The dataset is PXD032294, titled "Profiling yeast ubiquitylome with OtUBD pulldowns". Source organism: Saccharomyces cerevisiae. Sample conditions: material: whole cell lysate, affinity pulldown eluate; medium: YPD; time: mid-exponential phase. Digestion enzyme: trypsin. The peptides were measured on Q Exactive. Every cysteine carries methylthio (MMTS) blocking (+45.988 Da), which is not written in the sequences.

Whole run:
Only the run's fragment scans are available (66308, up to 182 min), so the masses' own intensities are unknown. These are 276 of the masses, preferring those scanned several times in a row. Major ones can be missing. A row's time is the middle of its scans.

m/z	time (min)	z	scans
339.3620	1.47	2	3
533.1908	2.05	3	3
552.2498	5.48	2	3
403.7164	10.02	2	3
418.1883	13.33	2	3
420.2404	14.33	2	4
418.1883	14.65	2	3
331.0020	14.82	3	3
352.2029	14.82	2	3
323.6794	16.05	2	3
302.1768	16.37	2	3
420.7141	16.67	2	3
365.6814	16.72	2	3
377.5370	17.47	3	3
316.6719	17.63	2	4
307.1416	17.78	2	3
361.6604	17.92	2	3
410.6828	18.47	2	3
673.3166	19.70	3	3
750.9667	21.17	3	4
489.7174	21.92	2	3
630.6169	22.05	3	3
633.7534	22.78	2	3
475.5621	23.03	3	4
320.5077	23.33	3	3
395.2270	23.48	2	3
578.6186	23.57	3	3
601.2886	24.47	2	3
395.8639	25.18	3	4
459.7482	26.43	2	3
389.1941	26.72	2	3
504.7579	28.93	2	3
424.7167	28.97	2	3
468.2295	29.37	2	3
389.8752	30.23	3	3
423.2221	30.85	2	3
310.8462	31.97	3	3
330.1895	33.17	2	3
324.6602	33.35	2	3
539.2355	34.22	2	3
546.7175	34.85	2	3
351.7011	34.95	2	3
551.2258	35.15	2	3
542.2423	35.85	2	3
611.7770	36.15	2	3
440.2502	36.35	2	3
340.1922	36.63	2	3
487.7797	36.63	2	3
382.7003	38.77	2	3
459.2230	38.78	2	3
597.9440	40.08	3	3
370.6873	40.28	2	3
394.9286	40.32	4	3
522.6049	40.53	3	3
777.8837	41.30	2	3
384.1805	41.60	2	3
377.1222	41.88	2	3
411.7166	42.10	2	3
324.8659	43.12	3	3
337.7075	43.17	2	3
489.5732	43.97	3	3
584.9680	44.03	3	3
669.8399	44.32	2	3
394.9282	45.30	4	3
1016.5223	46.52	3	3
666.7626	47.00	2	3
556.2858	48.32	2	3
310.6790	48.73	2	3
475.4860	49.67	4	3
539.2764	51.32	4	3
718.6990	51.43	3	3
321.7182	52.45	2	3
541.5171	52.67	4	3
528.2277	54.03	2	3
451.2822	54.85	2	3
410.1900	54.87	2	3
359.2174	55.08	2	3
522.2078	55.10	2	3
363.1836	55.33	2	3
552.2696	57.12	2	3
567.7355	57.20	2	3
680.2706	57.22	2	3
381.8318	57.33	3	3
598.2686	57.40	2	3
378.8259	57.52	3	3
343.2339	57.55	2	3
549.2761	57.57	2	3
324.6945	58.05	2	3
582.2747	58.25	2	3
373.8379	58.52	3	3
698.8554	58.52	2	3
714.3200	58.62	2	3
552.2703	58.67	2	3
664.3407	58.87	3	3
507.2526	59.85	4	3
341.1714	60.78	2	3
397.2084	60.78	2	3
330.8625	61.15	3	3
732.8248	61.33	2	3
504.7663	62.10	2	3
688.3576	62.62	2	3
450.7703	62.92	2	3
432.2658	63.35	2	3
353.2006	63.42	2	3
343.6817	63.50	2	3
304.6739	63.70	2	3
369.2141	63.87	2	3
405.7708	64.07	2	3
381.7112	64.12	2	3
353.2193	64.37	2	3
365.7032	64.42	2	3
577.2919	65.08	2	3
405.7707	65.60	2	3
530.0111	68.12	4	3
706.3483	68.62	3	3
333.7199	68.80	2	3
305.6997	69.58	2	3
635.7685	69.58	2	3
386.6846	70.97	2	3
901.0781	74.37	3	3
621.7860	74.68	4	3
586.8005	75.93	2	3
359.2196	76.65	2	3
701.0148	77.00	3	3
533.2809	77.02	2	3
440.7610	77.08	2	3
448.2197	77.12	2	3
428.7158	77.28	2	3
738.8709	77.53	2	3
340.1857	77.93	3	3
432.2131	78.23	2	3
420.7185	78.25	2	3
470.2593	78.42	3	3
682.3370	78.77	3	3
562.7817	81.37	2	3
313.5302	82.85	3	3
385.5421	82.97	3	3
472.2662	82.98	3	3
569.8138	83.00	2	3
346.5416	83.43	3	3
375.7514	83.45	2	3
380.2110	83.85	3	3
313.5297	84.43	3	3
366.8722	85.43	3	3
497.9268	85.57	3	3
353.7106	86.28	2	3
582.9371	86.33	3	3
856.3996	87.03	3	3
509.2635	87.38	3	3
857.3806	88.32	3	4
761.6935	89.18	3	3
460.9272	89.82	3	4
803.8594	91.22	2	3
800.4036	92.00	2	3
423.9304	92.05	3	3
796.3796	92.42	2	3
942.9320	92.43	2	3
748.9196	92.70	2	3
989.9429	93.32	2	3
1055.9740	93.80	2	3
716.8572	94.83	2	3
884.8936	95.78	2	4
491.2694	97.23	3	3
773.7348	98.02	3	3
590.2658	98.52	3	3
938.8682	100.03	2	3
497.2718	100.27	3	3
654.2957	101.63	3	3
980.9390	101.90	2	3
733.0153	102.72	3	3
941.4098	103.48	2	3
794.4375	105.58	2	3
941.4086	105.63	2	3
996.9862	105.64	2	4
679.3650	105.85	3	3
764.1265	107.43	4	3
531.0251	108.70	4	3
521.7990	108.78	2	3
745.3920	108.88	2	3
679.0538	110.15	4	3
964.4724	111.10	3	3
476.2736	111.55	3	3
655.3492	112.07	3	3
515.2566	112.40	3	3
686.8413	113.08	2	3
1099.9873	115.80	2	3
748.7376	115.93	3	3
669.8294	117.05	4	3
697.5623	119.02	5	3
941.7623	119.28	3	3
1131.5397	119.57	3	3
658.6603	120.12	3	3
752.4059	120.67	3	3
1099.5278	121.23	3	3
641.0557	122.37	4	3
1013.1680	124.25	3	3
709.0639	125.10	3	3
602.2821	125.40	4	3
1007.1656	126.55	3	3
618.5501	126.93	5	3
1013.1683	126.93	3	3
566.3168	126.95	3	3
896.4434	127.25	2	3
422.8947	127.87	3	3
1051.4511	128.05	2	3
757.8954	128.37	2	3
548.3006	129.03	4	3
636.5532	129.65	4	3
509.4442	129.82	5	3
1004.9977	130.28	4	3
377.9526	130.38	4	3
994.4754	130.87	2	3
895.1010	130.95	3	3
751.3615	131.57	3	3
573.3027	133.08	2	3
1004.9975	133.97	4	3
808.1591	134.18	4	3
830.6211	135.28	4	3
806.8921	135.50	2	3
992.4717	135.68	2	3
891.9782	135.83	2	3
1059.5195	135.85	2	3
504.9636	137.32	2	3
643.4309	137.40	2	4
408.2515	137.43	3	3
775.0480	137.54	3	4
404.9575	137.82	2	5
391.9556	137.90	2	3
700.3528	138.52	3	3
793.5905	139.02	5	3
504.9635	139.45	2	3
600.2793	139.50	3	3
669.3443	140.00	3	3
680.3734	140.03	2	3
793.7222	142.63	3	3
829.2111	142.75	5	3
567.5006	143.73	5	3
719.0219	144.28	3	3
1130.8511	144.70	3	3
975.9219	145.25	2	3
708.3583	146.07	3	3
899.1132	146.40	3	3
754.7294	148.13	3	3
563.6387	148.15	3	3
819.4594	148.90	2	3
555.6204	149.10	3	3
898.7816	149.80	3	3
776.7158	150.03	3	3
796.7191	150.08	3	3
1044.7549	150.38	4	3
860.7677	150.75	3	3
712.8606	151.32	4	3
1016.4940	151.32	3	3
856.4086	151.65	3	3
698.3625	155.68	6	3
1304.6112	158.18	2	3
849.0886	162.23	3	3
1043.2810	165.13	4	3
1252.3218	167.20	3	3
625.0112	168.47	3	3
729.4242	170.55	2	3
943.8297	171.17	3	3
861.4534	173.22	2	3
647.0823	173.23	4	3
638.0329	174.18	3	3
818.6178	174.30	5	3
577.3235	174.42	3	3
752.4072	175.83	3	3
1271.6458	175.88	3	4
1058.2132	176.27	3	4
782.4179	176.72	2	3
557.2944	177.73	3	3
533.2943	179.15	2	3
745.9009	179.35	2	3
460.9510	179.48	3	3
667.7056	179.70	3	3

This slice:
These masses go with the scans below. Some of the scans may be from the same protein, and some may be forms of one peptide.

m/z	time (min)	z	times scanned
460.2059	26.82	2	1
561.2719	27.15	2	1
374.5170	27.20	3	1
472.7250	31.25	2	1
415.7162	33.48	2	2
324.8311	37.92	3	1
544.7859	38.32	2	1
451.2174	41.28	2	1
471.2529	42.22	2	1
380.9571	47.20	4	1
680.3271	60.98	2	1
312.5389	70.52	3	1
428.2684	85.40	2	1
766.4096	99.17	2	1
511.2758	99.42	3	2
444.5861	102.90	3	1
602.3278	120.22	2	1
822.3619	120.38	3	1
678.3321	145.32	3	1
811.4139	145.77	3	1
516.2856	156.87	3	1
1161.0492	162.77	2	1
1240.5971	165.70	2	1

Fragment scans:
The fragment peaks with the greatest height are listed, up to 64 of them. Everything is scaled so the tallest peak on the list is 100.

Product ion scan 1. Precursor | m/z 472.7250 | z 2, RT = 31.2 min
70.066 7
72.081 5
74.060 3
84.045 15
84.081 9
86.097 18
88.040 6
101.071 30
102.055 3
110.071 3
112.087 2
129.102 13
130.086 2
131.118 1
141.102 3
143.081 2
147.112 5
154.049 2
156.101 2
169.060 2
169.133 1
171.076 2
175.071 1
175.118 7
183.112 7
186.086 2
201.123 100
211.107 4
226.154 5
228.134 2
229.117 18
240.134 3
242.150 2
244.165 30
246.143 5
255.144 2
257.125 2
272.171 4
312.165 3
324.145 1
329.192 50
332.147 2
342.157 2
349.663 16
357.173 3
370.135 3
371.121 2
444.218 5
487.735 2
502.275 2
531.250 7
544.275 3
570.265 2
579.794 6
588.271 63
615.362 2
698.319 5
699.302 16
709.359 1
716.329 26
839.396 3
Likeliest peptide: DLQGSDGPR (99%)
From: E3 ubiquitin-protein ligase RSP5 (RSP5, P39940)
Matched peaks:
ion	m/z
a2	201.123
y6	588.271
y3	329.192
imm(Q)	101.071
y7	716.329
imm(L/I)	86.097
b2	229.117
y7-NH3	699.302
y7-H2O 2+	349.663
imm(Q-NH3)	84.045
y5	531.250
y1	175.118
imm(P)	70.066
a1	88.040
y4	444.218
y7-H2O	698.319
y2	272.171
b2-H2O	211.107
y3-NH3	312.165
b3	357.173
y2-NH3	255.144
imm(R-NH3)	112.087
y5-H2O 2+	257.125
y6-H2O	570.265
internal-LQ	242.150
internal-QG	186.086

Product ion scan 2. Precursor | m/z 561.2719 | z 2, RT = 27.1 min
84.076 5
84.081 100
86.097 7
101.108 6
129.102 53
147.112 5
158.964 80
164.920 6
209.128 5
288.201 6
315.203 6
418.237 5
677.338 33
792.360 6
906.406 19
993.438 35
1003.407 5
Likeliest peptide: KSNDGMAVSGR (99%)
From: E3 ubiquitin-protein ligase RSP5 (RSP5, P39940)
Matched peaks:
ion	m/z
imm(K-NH3)	84.081
y10	993.438
y7	677.338
y9	906.406
y8	792.360
a1	101.108
y4	418.237

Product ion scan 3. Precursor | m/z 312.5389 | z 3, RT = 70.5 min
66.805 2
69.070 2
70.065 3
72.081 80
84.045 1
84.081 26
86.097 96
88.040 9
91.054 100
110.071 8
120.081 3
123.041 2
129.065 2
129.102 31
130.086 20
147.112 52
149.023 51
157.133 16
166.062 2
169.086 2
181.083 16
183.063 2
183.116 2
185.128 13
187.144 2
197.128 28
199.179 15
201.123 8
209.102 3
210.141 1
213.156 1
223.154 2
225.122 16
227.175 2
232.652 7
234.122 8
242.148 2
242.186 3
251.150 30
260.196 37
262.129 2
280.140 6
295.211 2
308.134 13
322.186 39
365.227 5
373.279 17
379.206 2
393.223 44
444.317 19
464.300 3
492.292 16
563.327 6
Likeliest peptide: LHAAVALIK (99%)
From: rDNA transcriptional regulator POL5 (POL5, P39985)
Matched peaks:
ion	m/z
imm(L/I)	86.097
imm(V)	72.081
y1	147.112
b4	393.223
b3	322.186
y2	260.196
y1-H2O	129.102
b2	251.150
imm(K-NH3)	84.081
y1-NH3	130.086
y4	444.317
y3	373.279
b5	492.292
internal-AL-CO	157.133
internal-LI-CO	199.179
internal-AL	185.128
imm(H)	110.071
b6	563.327
internal-HAA	280.140
a4	365.227
internal-HA	209.102
y2-H2O	242.186
a5	464.300
a2	223.154
internal-LI	227.175
y3 2+	187.144
internal-AAV	242.148
internal-HAAV	379.206

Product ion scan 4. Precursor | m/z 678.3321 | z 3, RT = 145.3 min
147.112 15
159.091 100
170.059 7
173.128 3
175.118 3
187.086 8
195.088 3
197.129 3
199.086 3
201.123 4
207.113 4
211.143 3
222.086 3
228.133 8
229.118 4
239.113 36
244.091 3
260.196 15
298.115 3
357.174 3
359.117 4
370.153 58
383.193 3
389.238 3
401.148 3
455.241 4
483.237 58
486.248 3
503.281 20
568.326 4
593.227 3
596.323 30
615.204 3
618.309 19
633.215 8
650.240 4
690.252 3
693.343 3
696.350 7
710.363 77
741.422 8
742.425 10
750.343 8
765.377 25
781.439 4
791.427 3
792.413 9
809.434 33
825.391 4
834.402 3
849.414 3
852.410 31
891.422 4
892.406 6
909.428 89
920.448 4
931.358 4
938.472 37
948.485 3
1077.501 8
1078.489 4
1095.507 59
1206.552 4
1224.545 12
Likeliest peptide: THMIINVEWGSFDNELK (99%)
From: Glucokinase-1 (GLK1, P17709)
Matched peaks:
ion	m/z
imm(W)	159.091
y8	909.428
b6	710.363
y9	1095.507
b4	483.237
b3	370.153
b8	938.472
b2	239.113
b7	809.434
y7	852.410
b5	596.323
y6	765.377
y4	503.281
y5	618.309
y1	147.112
y2	260.196
y10	1224.545
y9-H2O	1077.501
internal-IN	228.133
y8-NH3	892.406
y8-H2O	891.422
y9-NH3	1078.489
a4	455.241
internal-VE	229.118
internal-DNE	359.117
a7	781.439
a5	568.326
internal-VE-CO	201.123
internal-NE	244.091
y3	389.238
b7-H2O	791.427
y7-H2O	834.402
b6-NH3	693.343
internal-NEL	357.174
y6 2+	383.193

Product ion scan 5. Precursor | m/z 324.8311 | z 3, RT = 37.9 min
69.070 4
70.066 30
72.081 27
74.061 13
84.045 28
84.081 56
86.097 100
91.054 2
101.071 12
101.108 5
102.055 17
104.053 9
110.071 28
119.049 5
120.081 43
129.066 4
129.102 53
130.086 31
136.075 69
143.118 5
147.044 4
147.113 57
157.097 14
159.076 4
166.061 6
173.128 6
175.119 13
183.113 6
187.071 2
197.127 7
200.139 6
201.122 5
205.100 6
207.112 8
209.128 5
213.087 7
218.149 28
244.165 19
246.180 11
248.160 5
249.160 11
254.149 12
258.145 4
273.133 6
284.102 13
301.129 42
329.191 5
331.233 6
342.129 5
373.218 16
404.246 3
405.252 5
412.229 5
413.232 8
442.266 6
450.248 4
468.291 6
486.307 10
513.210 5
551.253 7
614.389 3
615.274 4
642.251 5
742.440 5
Likeliest peptide: YHPDELAK (99%)
From: Glucokinase-1 (GLK1, P17709)
Matched peaks:
ion	m/z
imm(L/I)	86.097
imm(Y)	136.075
y1	147.113
imm(K-NH3)	84.081
y1-H2O	129.102
b2	301.129
y1-NH3	130.086
imm(P)	70.066
y2	218.149
imm(E-H2O)	84.045
imm(H)	110.071
imm(E)	102.055
y1 2+	74.061
internal-PD	213.087
y3	331.233
y4-H2O	442.266
a2	273.133
y2-H2O	200.139
b5	642.251
b4	513.210
internal-PDE	342.129
y2-NH3	201.122
imm(K)	101.108

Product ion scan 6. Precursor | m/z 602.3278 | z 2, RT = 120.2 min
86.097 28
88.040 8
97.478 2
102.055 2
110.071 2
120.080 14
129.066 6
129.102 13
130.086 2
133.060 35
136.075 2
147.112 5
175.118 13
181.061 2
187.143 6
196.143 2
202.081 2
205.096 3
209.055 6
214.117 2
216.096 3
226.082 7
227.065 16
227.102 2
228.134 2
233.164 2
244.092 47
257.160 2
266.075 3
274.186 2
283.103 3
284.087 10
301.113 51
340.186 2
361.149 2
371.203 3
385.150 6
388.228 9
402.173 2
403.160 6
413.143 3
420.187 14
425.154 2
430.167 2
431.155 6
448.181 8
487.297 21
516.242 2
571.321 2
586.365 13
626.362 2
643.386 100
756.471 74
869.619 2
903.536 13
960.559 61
Likeliest peptide: DQGFLGVVNVR (99%)
From: E3 ubiquitin-protein ligase RSP5 (RSP5, P39940)
Matched peaks:
ion	m/z
y6	643.386
y7	756.471
y9	960.559
b3	301.113
b2	244.092
imm(L/I)	86.097
y4	487.297
b2-NH3	227.065
imm(F)	120.080
a4	420.187
y8	903.536
y5	586.365
y1	175.118
b3-NH3	284.087
y3	388.228
a1	88.040
b4	448.181
b2-H2O	226.082
b4-NH3	431.155
y3-NH3	371.203
internal-GF	205.096
b3-H2O	283.103
a2	216.096
y6-NH3	626.362
internal-VN	214.117
y2	274.186
b4-H2O	430.167
y2-NH3	257.160

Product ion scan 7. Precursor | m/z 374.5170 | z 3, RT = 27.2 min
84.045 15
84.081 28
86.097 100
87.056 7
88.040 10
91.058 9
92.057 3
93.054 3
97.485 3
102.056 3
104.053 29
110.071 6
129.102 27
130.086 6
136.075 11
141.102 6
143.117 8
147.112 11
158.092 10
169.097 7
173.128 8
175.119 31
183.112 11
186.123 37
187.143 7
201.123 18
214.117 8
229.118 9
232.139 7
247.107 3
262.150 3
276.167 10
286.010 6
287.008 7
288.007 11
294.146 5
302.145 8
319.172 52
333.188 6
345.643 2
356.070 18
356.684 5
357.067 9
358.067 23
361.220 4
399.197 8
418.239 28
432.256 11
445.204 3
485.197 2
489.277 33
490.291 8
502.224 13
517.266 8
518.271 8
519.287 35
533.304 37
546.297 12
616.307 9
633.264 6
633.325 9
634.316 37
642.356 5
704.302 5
Likeliest peptide: KSNDGMAVSGR (99%)
From: E3 ubiquitin-protein ligase RSP5 (RSP5, P39940)
Matched peaks:
ion	m/z
y3	319.172
y5	489.277
y1	175.119
imm(M)	104.053
y4	418.239
imm(K-NH3)	84.081
b5	502.224
y1-NH3	158.092
imm(D)	88.040
y3-NH3	302.145
y2	232.139
imm(N)	87.056
b6	633.264
b7	704.302
b4	445.204
b5-NH3	485.197

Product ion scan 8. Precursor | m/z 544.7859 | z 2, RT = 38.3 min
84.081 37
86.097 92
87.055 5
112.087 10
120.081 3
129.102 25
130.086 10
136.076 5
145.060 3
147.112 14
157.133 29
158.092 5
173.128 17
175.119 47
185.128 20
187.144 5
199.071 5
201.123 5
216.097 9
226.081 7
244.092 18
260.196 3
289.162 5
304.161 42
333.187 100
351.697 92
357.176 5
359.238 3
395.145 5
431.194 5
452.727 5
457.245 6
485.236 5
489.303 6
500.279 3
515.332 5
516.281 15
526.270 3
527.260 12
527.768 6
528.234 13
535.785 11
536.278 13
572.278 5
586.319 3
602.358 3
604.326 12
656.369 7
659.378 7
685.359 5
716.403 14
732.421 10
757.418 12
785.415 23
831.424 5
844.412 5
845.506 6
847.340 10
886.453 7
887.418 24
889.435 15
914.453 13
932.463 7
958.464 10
Likeliest peptide: LASDLREER (99%)
From: rDNA transcriptional regulator POL5 (POL5, P39985)
Matched peaks:
ion	m/z
imm(L/I)	86.097
y5 2+	351.697
y1	175.119
y2	304.161
a2	157.133
y7-NH3	887.418
b7	785.415
b2	185.128
b8	914.453
precursor-NH3 2+	536.278
a7	757.418
precursor-H2O 2+	535.785
y8-NH3	958.464
imm(R-NH3)	112.087
b6	656.369
y7 2+	452.727
y4-NH3	572.278
y5-NH3	685.359
y1-NH3	158.092

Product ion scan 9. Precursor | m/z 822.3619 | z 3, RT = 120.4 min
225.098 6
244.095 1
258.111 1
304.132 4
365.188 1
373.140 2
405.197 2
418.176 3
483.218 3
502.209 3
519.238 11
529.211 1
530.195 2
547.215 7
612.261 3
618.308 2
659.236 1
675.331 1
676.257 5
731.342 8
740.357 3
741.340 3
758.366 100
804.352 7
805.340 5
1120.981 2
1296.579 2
Likeliest peptide: SHTCFNRVDLPQYVDYDSMK with an M+1 precursor (45%)
From: E3 ubiquitin-protein ligase RSP5 (RSP5, P39940), if the peptide is right
Matched peaks:
ion	m/z
b13 2+	804.352
b2	225.098
y8-NH3 2+	502.209
y3	365.188

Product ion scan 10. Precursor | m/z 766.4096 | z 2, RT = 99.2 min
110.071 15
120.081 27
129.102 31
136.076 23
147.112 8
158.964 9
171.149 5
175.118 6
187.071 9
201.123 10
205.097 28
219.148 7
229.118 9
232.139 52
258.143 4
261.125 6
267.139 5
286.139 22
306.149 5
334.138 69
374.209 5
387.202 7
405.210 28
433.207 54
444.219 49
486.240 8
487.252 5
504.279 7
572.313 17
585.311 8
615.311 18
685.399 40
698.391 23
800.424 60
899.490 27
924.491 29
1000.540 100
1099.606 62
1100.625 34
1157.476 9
Likeliest peptide: FGEVVTVDLKPDGR (99%)
From: E3 ubiquitin-protein ligase RSP5 (RSP5, P39940)
Matched peaks:
ion	m/z
y9	1000.540
b3	334.138
y10	1099.606
y7	800.424
b4	433.207
y2	232.139
y4	444.219
y6	685.399
a4	405.210
b2	205.097
imm(F)	120.081
y8	899.490
internal-GEV	286.139
b6-H2O	615.311
y5	572.313
internal-VT	201.123
internal-EV	229.118
internal-GE	187.071
y1	175.118

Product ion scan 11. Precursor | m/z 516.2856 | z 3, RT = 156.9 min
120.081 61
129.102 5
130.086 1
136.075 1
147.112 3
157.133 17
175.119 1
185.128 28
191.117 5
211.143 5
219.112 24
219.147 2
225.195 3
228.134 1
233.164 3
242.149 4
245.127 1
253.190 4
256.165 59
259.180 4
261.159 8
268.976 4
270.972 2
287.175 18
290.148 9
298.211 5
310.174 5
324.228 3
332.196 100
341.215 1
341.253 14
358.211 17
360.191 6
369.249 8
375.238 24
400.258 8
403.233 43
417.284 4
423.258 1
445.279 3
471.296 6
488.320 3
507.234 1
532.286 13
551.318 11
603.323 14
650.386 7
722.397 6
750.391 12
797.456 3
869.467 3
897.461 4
Likeliest peptide: RFLDAFFVGALYK (99%)
From: E3 ubiquitin-protein ligase RSP5 (RSP5, P39940)
Matched peaks:
ion	m/z
imm(F)	120.081
b5	603.323
b4	532.286
b6	750.391
y5	551.318
y6	650.386
a6	722.397
y2	310.174
y1-H2O	129.102
b7	897.461
internal-GAL	242.149
y7	797.456
y1	147.112
a7	869.467
imm(Y)	136.075
internal-VGAL	341.215
y3	423.258
internal-VGA	228.134
y1-NH3	130.086

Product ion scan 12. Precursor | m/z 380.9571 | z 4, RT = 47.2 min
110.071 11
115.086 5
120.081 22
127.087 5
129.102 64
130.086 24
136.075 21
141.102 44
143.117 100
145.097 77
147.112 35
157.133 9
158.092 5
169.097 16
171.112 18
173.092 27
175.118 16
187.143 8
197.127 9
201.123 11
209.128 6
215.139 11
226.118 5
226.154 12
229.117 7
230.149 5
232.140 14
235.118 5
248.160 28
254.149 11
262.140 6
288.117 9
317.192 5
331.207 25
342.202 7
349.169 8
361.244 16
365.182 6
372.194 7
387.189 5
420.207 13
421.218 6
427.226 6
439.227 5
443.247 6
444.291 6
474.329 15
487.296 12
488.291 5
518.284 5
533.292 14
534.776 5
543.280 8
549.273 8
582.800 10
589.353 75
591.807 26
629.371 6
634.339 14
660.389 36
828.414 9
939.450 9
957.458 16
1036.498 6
Likeliest peptide: GLAPPKEGHTLASDK (99%)
From: Glucokinase-1 (GLK1, P17709)
Matched peaks:
ion	m/z
a2	143.117
y1-H2O	129.102
y1	147.112
y11 2+	591.807
y1-NH3	130.086
b2	171.112
y9	957.458
y5	533.292
y6	634.339
y4	420.207
imm(H)	110.071
y11-H2O 2+	582.800
y8	828.414
y9-H2O	939.450
y3	349.169
internal-PKEGH	549.273
y10 2+	543.280
y2	262.140
y12 3+	427.226
internal-LASD	387.189

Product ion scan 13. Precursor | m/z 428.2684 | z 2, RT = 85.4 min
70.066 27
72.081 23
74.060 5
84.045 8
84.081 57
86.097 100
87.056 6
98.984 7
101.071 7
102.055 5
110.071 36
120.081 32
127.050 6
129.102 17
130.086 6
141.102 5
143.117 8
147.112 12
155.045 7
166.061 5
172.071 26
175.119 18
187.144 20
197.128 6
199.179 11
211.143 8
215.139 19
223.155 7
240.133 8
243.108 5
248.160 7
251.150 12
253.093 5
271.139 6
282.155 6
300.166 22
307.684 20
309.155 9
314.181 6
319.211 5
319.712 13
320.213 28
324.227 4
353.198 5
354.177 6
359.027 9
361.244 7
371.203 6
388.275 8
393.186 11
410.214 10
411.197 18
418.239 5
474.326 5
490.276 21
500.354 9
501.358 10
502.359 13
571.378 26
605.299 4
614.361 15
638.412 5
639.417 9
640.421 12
Likeliest peptide: GNLPLLTK (99%)
From: rDNA transcriptional regulator POL5 (POL5, P39985)
Matched peaks:
ion	m/z
imm(L/I)	86.097
imm(K-NH3)	84.081
imm(P)	70.066
b2	172.071
y5	571.378
y1-H2O	129.102
y1	147.112
y3	361.244
y2	248.160
b2-NH3	155.045
imm(N)	87.056
y1-NH3	130.086
imm(T)	74.060
y4	474.326
internal-LPL	324.227

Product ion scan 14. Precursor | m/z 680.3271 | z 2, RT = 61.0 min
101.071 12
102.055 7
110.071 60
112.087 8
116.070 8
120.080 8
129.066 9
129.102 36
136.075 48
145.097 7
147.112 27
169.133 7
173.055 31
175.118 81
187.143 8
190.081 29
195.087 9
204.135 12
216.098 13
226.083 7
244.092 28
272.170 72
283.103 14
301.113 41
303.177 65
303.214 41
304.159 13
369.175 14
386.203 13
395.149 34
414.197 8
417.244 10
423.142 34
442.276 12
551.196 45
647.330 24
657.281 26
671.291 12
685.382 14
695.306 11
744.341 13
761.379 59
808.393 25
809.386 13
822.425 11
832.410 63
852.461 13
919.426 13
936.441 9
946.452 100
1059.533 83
Likeliest peptide: GN[+0.9840]QLNANTELER (98%)
From: E3 ubiquitin-protein ligase RSP5 (RSP5, P39940)
Matched peaks:
ion	m/z
y8	946.452
y9	1059.533
y1	175.118
y7	832.410
y6	761.379
b3	301.113
b2	173.055
internal-N[+0.9840]Q	244.092
y5	647.330
b3-H2O	283.103
internal-NT	216.098
y2	304.159
a4	386.203
y6-NH3	744.341
imm(Q)	101.071
b7-H2O	695.306
y3	417.244
imm(R-NH3)	112.087
b4	414.197
imm(E)	102.055

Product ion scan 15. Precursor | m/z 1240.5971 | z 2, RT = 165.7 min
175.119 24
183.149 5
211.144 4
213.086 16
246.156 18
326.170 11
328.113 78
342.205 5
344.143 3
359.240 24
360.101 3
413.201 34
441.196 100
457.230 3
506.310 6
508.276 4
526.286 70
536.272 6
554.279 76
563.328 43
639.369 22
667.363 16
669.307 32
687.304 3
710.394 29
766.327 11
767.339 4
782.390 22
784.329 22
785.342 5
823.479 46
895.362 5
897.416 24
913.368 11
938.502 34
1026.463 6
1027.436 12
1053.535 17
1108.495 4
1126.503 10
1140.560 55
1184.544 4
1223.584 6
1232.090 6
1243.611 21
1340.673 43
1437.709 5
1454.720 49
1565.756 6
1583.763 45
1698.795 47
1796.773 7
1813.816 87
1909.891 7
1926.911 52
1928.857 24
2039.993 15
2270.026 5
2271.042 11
Likeliest peptide: IPDDLLDDENVTSDDLFGFLAR (99%)
From: Glucokinase-1 (GLK1, P17709)
Matched peaks:
ion	m/z
b4	441.196
y16	1813.816
internal-PDD	328.113
b5	554.279
a5	526.286
y10	1140.560
y17	1926.911
y13	1454.720
y15	1698.795
y7	823.479
y14	1583.763
y5	563.328
y12	1340.673
a4	413.201
y8	938.502
internal-PDDLLD	669.307
y6	710.394
b8	897.416
y1	175.119
y3	359.240
b7	782.390
a6	639.369
y2	246.156
y9	1053.535
internal-PD	213.086
b6	667.363
y18	2039.993
y20 isotope	2271.042
b3	326.170
y20-H2O 2+	1126.503
y16-NH3	1796.773
y17-NH3	1909.891
y14-H2O	1565.756
b5-H2O	536.272
precursor-NH3 2+	1232.090
b9	1026.463
y11-H2O	1223.584
y4	506.310
a2	183.149
y13-NH3	1437.709
y20	2270.026
b2	211.144
internal-DDL	344.143
internal-DDLL	457.230
internal-DDE	360.101

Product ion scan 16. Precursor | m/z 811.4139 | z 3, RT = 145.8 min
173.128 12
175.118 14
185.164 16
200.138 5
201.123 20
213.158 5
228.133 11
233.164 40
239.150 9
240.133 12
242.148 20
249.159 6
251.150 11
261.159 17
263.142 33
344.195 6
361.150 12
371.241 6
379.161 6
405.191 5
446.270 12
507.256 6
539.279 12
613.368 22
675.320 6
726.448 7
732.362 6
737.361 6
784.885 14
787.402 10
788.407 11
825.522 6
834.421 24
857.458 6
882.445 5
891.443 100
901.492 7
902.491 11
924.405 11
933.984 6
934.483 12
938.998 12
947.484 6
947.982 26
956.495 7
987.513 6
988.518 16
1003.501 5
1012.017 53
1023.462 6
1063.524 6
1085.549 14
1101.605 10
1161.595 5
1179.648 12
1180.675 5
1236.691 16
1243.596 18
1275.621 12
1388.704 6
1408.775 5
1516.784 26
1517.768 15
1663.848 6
Likeliest peptide: YSQKPQLSSSHPIDVNLQFIM (99%)
From: Metacaspase-1 (MCA1, Q08601)
Matched peaks:
ion	m/z
b16 2+	891.443
b18 2+	1012.017
y2	263.142
b17 2+	947.982
b15 2+	834.421
b11	1243.596
b14 2+	784.885
b19 2+	1085.549
b3-H2O	361.150
internal-PIDVN	539.279
b6	732.362
b3	379.161
internal-SQK	344.195
b4	507.256
b16-H2O 2+	882.445
b18-NH3 2+	1003.501

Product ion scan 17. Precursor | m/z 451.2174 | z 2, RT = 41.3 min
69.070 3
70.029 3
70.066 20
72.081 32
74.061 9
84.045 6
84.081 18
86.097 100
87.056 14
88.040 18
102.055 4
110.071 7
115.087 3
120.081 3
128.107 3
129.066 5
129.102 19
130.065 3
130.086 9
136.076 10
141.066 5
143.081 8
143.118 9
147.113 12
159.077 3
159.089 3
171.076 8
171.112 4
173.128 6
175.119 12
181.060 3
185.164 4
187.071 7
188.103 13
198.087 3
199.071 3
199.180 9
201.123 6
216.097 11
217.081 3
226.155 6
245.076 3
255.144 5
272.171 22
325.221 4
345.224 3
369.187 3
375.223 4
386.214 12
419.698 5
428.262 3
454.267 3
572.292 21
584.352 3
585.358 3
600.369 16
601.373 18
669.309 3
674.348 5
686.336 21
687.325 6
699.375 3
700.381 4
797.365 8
Likeliest peptide: NTNWNPR (99%)
From: rDNA transcriptional regulator POL5 (POL5, P39985)
Matched peaks:
ion	m/z
y2	272.171
y4	572.292
y5	686.336
imm(P)	70.066
a1	87.056
a2	188.103
y3	386.214
y1	175.119
b2	216.097
imm(T)	74.061
y2-NH3	255.144
y5-NH3	669.309
b2-H2O	198.087
imm(W)	159.089
y3-NH3	369.187
b2-NH3	199.071

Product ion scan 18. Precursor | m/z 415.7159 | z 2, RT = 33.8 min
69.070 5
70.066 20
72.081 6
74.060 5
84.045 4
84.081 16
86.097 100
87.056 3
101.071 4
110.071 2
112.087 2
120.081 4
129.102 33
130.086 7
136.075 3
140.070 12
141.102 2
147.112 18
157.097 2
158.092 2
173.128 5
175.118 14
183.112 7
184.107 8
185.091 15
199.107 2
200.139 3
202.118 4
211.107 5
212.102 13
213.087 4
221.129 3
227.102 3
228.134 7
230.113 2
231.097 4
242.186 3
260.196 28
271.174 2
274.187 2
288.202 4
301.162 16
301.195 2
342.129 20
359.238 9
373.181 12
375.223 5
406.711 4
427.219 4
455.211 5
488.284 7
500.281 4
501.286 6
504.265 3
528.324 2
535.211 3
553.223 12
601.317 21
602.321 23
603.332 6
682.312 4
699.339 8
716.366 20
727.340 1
Likeliest peptide: QTPEDLK (99%)
From: E3 ubiquitin-protein ligase RSP5 (RSP5, P39940)
Matched peaks:
ion	m/z
imm(L/I)	86.097
y1-H2O	129.102
y2	260.196
y5	601.317
imm(P)	70.066
internal-PED	342.129
y1	147.112
y5 2+	301.162
imm(K-NH3)	84.081
b2-H2O	212.102
b5-H2O	553.223
y1-NH3	130.086
imm(T)	74.060
y3	375.223
internal-PEDL	455.211
b2-NH3	213.087
a1	101.071
imm(E-H2O)	84.045
precursor-H2O 2+	406.711
a2	202.118
y4	504.265
internal-PE	227.102
y2-H2O	242.186
b2	230.113
internal-TP	199.107
Probable co-eluting peptide: INNEAIR/2 at m/z 415.23, with y1 175.118, b2 228.134, y2 288.202, y3 359.238, y4 488.284, y5 602.321, y6 716.366

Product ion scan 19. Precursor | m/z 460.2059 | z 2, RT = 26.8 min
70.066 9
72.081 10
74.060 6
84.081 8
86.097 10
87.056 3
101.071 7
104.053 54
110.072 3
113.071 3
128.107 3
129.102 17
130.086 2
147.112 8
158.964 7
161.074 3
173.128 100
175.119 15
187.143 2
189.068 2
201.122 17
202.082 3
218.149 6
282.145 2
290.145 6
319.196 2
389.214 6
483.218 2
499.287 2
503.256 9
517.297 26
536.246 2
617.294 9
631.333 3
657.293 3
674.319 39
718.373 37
Likeliest peptide: GGMGNNVDR (99%)
From: Metacaspase-1 (MCA1, Q08601)
Matched peaks:
ion	m/z
imm(M)	104.053
y6	674.319
y1	175.119
imm(V)	72.081
y4	503.256
y5	617.294
y2	290.145
y3	389.214
a2	87.056
y6-NH3	657.293

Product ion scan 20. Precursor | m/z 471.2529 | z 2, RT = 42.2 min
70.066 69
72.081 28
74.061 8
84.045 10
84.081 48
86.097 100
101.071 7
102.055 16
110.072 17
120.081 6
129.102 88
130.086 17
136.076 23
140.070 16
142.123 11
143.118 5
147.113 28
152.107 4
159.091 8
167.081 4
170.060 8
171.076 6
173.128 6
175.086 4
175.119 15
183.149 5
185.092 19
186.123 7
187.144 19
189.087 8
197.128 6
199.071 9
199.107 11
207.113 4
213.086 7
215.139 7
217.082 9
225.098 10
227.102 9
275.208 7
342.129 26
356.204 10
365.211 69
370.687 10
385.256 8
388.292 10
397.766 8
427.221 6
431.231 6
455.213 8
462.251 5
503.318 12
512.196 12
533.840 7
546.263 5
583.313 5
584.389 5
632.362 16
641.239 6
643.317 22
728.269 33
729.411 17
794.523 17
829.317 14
Likeliest peptide: [-17.0265]-QTPEDLKK (90%)
From: E3 ubiquitin-protein ligase RSP5 (RSP5, P39940)
Matched peaks:
ion	m/z
imm(L/I)	86.097
y1-H2O	129.102
imm(P)	70.066
y6 2+	365.211
imm(K-NH3)	84.081
y1	147.113
internal-PED	342.129
a2	185.092
y6	729.411
y1-NH3	130.086
imm(E)	102.055
y5	632.362
y4	503.318
a1	84.045
y6-H2O 2+	356.204
y3	388.292
internal-PEDL	455.213
imm(T)	74.061
y2	275.208
imm(Q)	101.071
b2	213.086
internal-PEDLK	583.313
Probable co-eluting peptide: LTSECTSR/2 at m/z 471.70, with y1 175.119, b2 215.139, y4 512.196, y5 641.239, y6 728.269, y7 829.317

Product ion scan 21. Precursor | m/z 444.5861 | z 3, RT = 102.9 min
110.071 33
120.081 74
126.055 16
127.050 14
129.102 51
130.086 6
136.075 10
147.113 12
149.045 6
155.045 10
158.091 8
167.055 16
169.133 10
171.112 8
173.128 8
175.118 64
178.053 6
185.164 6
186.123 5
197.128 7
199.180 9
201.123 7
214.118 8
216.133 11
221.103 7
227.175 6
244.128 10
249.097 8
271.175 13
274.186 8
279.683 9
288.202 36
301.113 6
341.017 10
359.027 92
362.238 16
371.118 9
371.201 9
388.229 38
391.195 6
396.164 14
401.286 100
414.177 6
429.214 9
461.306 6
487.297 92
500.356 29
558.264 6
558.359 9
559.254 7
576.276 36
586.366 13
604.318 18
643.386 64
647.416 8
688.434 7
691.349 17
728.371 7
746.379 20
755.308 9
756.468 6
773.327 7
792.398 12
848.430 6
Compared with scan 6, this peptide measures about 128.10 Da heavier. Shared peaks include scan 6's y1, y2, y3, y4, y5, y6 and y7. Moved by the same mass: that scan's b4 to 576.276 (b5 here).
Likeliest peptide: KDQGFLGVVNVR (99%)
From: E3 ubiquitin-protein ligase RSP5 (RSP5, P39940)
Matched peaks:
ion	m/z
y4	487.297
imm(F)	120.081
y6	643.386
y1	175.118
y3	388.229
b5	576.276
b7	746.379
y5	586.366
a2	216.133
b2	244.128
y3-NH3	371.201
internal-VN	214.118
internal-LG	171.112
y1-NH3	158.091
y2	274.186
b5-NH3	559.254
b7-H2O	728.371
b5-H2O	558.264
internal-DQG	301.113
y7	756.468
internal-VN-CO	186.123

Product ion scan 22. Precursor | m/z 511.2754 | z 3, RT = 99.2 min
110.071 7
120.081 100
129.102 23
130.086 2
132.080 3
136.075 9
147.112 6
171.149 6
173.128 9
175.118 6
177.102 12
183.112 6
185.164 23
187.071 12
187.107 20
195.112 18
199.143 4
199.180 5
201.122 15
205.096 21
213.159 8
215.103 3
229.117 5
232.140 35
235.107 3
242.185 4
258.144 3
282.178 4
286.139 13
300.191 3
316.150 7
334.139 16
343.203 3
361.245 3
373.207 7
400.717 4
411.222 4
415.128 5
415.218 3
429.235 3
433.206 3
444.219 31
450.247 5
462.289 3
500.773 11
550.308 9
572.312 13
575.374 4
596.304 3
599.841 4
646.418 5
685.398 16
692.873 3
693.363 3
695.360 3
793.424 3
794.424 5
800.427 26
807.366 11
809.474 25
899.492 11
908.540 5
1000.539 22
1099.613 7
Same neutral mass as scan 10, at another charge and at about the same time. Recurring here: that scan's y2, y4, y5, y6, y7, y8, y9 and y10.
Likeliest peptide: FGEVVTVDLKPDGR (99%)
From: E3 ubiquitin-protein ligase RSP5 (RSP5, P39940)
Matched peaks:
ion	m/z
imm(F)	120.081
y2	232.140
y4	444.219
y7	800.427
y9	1000.539
b2	205.096
internal-VD-CO	187.107
y6	685.398
b3	334.139
internal-VT	201.122
y5	572.312
internal-GEV	286.139
a2	177.102
internal-GE	187.071
y8	899.492
y9 2+	500.773
y10 2+	550.308
internal-VT-CO	173.128
internal-TVD	316.150
y10	1099.613
y1	175.118
internal-VT-H2O	183.112
internal-VV-CO	171.149
internal-EV	229.117
y8 2+	450.247
y7 2+	400.717
internal-VV	199.143
y11 2+	599.841
internal-LK	242.185
internal-VVT-H2O	282.178
b4	433.206
y6 2+	343.203
internal-EVVT	429.235
y13 2+	692.873
internal-VVT	300.191
internal-VTVD	415.218
internal-VD	215.103

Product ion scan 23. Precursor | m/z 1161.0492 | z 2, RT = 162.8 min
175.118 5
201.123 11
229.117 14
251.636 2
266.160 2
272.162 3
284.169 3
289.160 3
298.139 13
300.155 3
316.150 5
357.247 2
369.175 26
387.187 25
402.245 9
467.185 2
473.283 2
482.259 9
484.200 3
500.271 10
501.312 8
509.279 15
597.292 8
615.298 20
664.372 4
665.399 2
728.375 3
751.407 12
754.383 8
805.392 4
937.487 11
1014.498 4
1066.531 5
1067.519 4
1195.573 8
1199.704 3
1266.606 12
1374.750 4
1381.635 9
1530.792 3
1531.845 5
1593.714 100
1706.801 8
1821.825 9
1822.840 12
Likeliest peptide: DLSALDLPDDAEEWSYVLNR (99%)
From: rDNA transcriptional regulator POL5 (POL5, P39985)
Matched peaks:
ion	m/z
y13	1593.714
b4-H2O	369.175
b4	387.187
b6	615.298
b2	229.117
b3-H2O	298.139
y10	1266.606
y15 isotope	1822.840
y6	751.407
a2	201.123
y7	937.487
b5	500.271
y15	1821.825
y3	402.245
y11	1381.635
b5-H2O	482.259
y14	1706.801
y9	1195.573
b6-H2O	597.292
y4	501.312
b3	316.150
y1	175.118
y8	1066.531
y5	664.372
internal-ALD	300.155
b7	728.375
y2	289.160
internal-LSA	272.162

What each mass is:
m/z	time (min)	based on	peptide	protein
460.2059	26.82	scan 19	GGMGNNVDR	MCA1
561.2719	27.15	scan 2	KSNDGMAVSGR	RSP5
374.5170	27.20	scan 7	KSNDGMAVSGR	RSP5
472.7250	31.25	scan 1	DLQGSDGPR	RSP5
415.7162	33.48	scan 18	QTPEDLK	RSP5
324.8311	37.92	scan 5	YHPDELAK	GLK1
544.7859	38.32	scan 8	LASDLREER	POL5
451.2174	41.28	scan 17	NTNWNPR	POL5
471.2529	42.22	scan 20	[-17.0265]-QTPEDLKK	RSP5
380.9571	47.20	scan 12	GLAPPKEGHTLASDK	GLK1
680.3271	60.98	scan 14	GN[+0.9840]QLNANTELER	RSP5
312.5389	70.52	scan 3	LHAAVALIK	POL5
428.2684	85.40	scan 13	GNLPLLTK	POL5
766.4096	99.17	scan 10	FGEVVTVDLKPDGR	RSP5
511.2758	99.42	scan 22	FGEVVTVDLKPDGR	RSP5
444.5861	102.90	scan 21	KDQGFLGVVNVR	RSP5
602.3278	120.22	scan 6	DQGFLGVVNVR	RSP5
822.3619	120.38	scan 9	SHTCFNRVDLPQYVDYDSMK with an M+1 precursor (only a guess)	RSP5, if the peptide is right
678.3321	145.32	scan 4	THMIINVEWGSFDNELK	GLK1
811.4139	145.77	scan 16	YSQKPQLSSSHPIDVNLQFIM	MCA1
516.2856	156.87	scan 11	RFLDAFFVGALYK	RSP5
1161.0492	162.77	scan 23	DLSALDLPDDAEEWSYVLNR	POL5
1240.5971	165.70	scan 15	IPDDLLDDENVTSDDLFGFLAR	GLK1

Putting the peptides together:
- Scans 1, 2, 6, 7, 10, 11, 14, 18, 20, 21 and 22: 9 peptides of E3 ubiquitin-protein ligase RSP5 (RSP5, P39940). These scans cover residues 79-90, 120-130, 270-281, 475-482, 560-572, 618-631 and 750-758 of its 809 residues. Scan 9 may belong here too.
- Scans 3, 8, 13, 17 and 23: 5 peptides of rDNA transcriptional regulator POL5 (POL5, P39985). These scans cover residues 13-50, 251-258 and 281-287 of its 1022 residues.
- Scans 4, 5, 12 and 15: 4 peptides of Glucokinase-1 (GLK1, P17709). These scans cover residues 46-60, 113-134, 143-150 and 282-298 of its 500 residues.
- Scans 16 and 19: 2 peptides of Metacaspase-1 (MCA1, Q08601). These scans cover residues 335-343 and 412-432 of its 432 residues.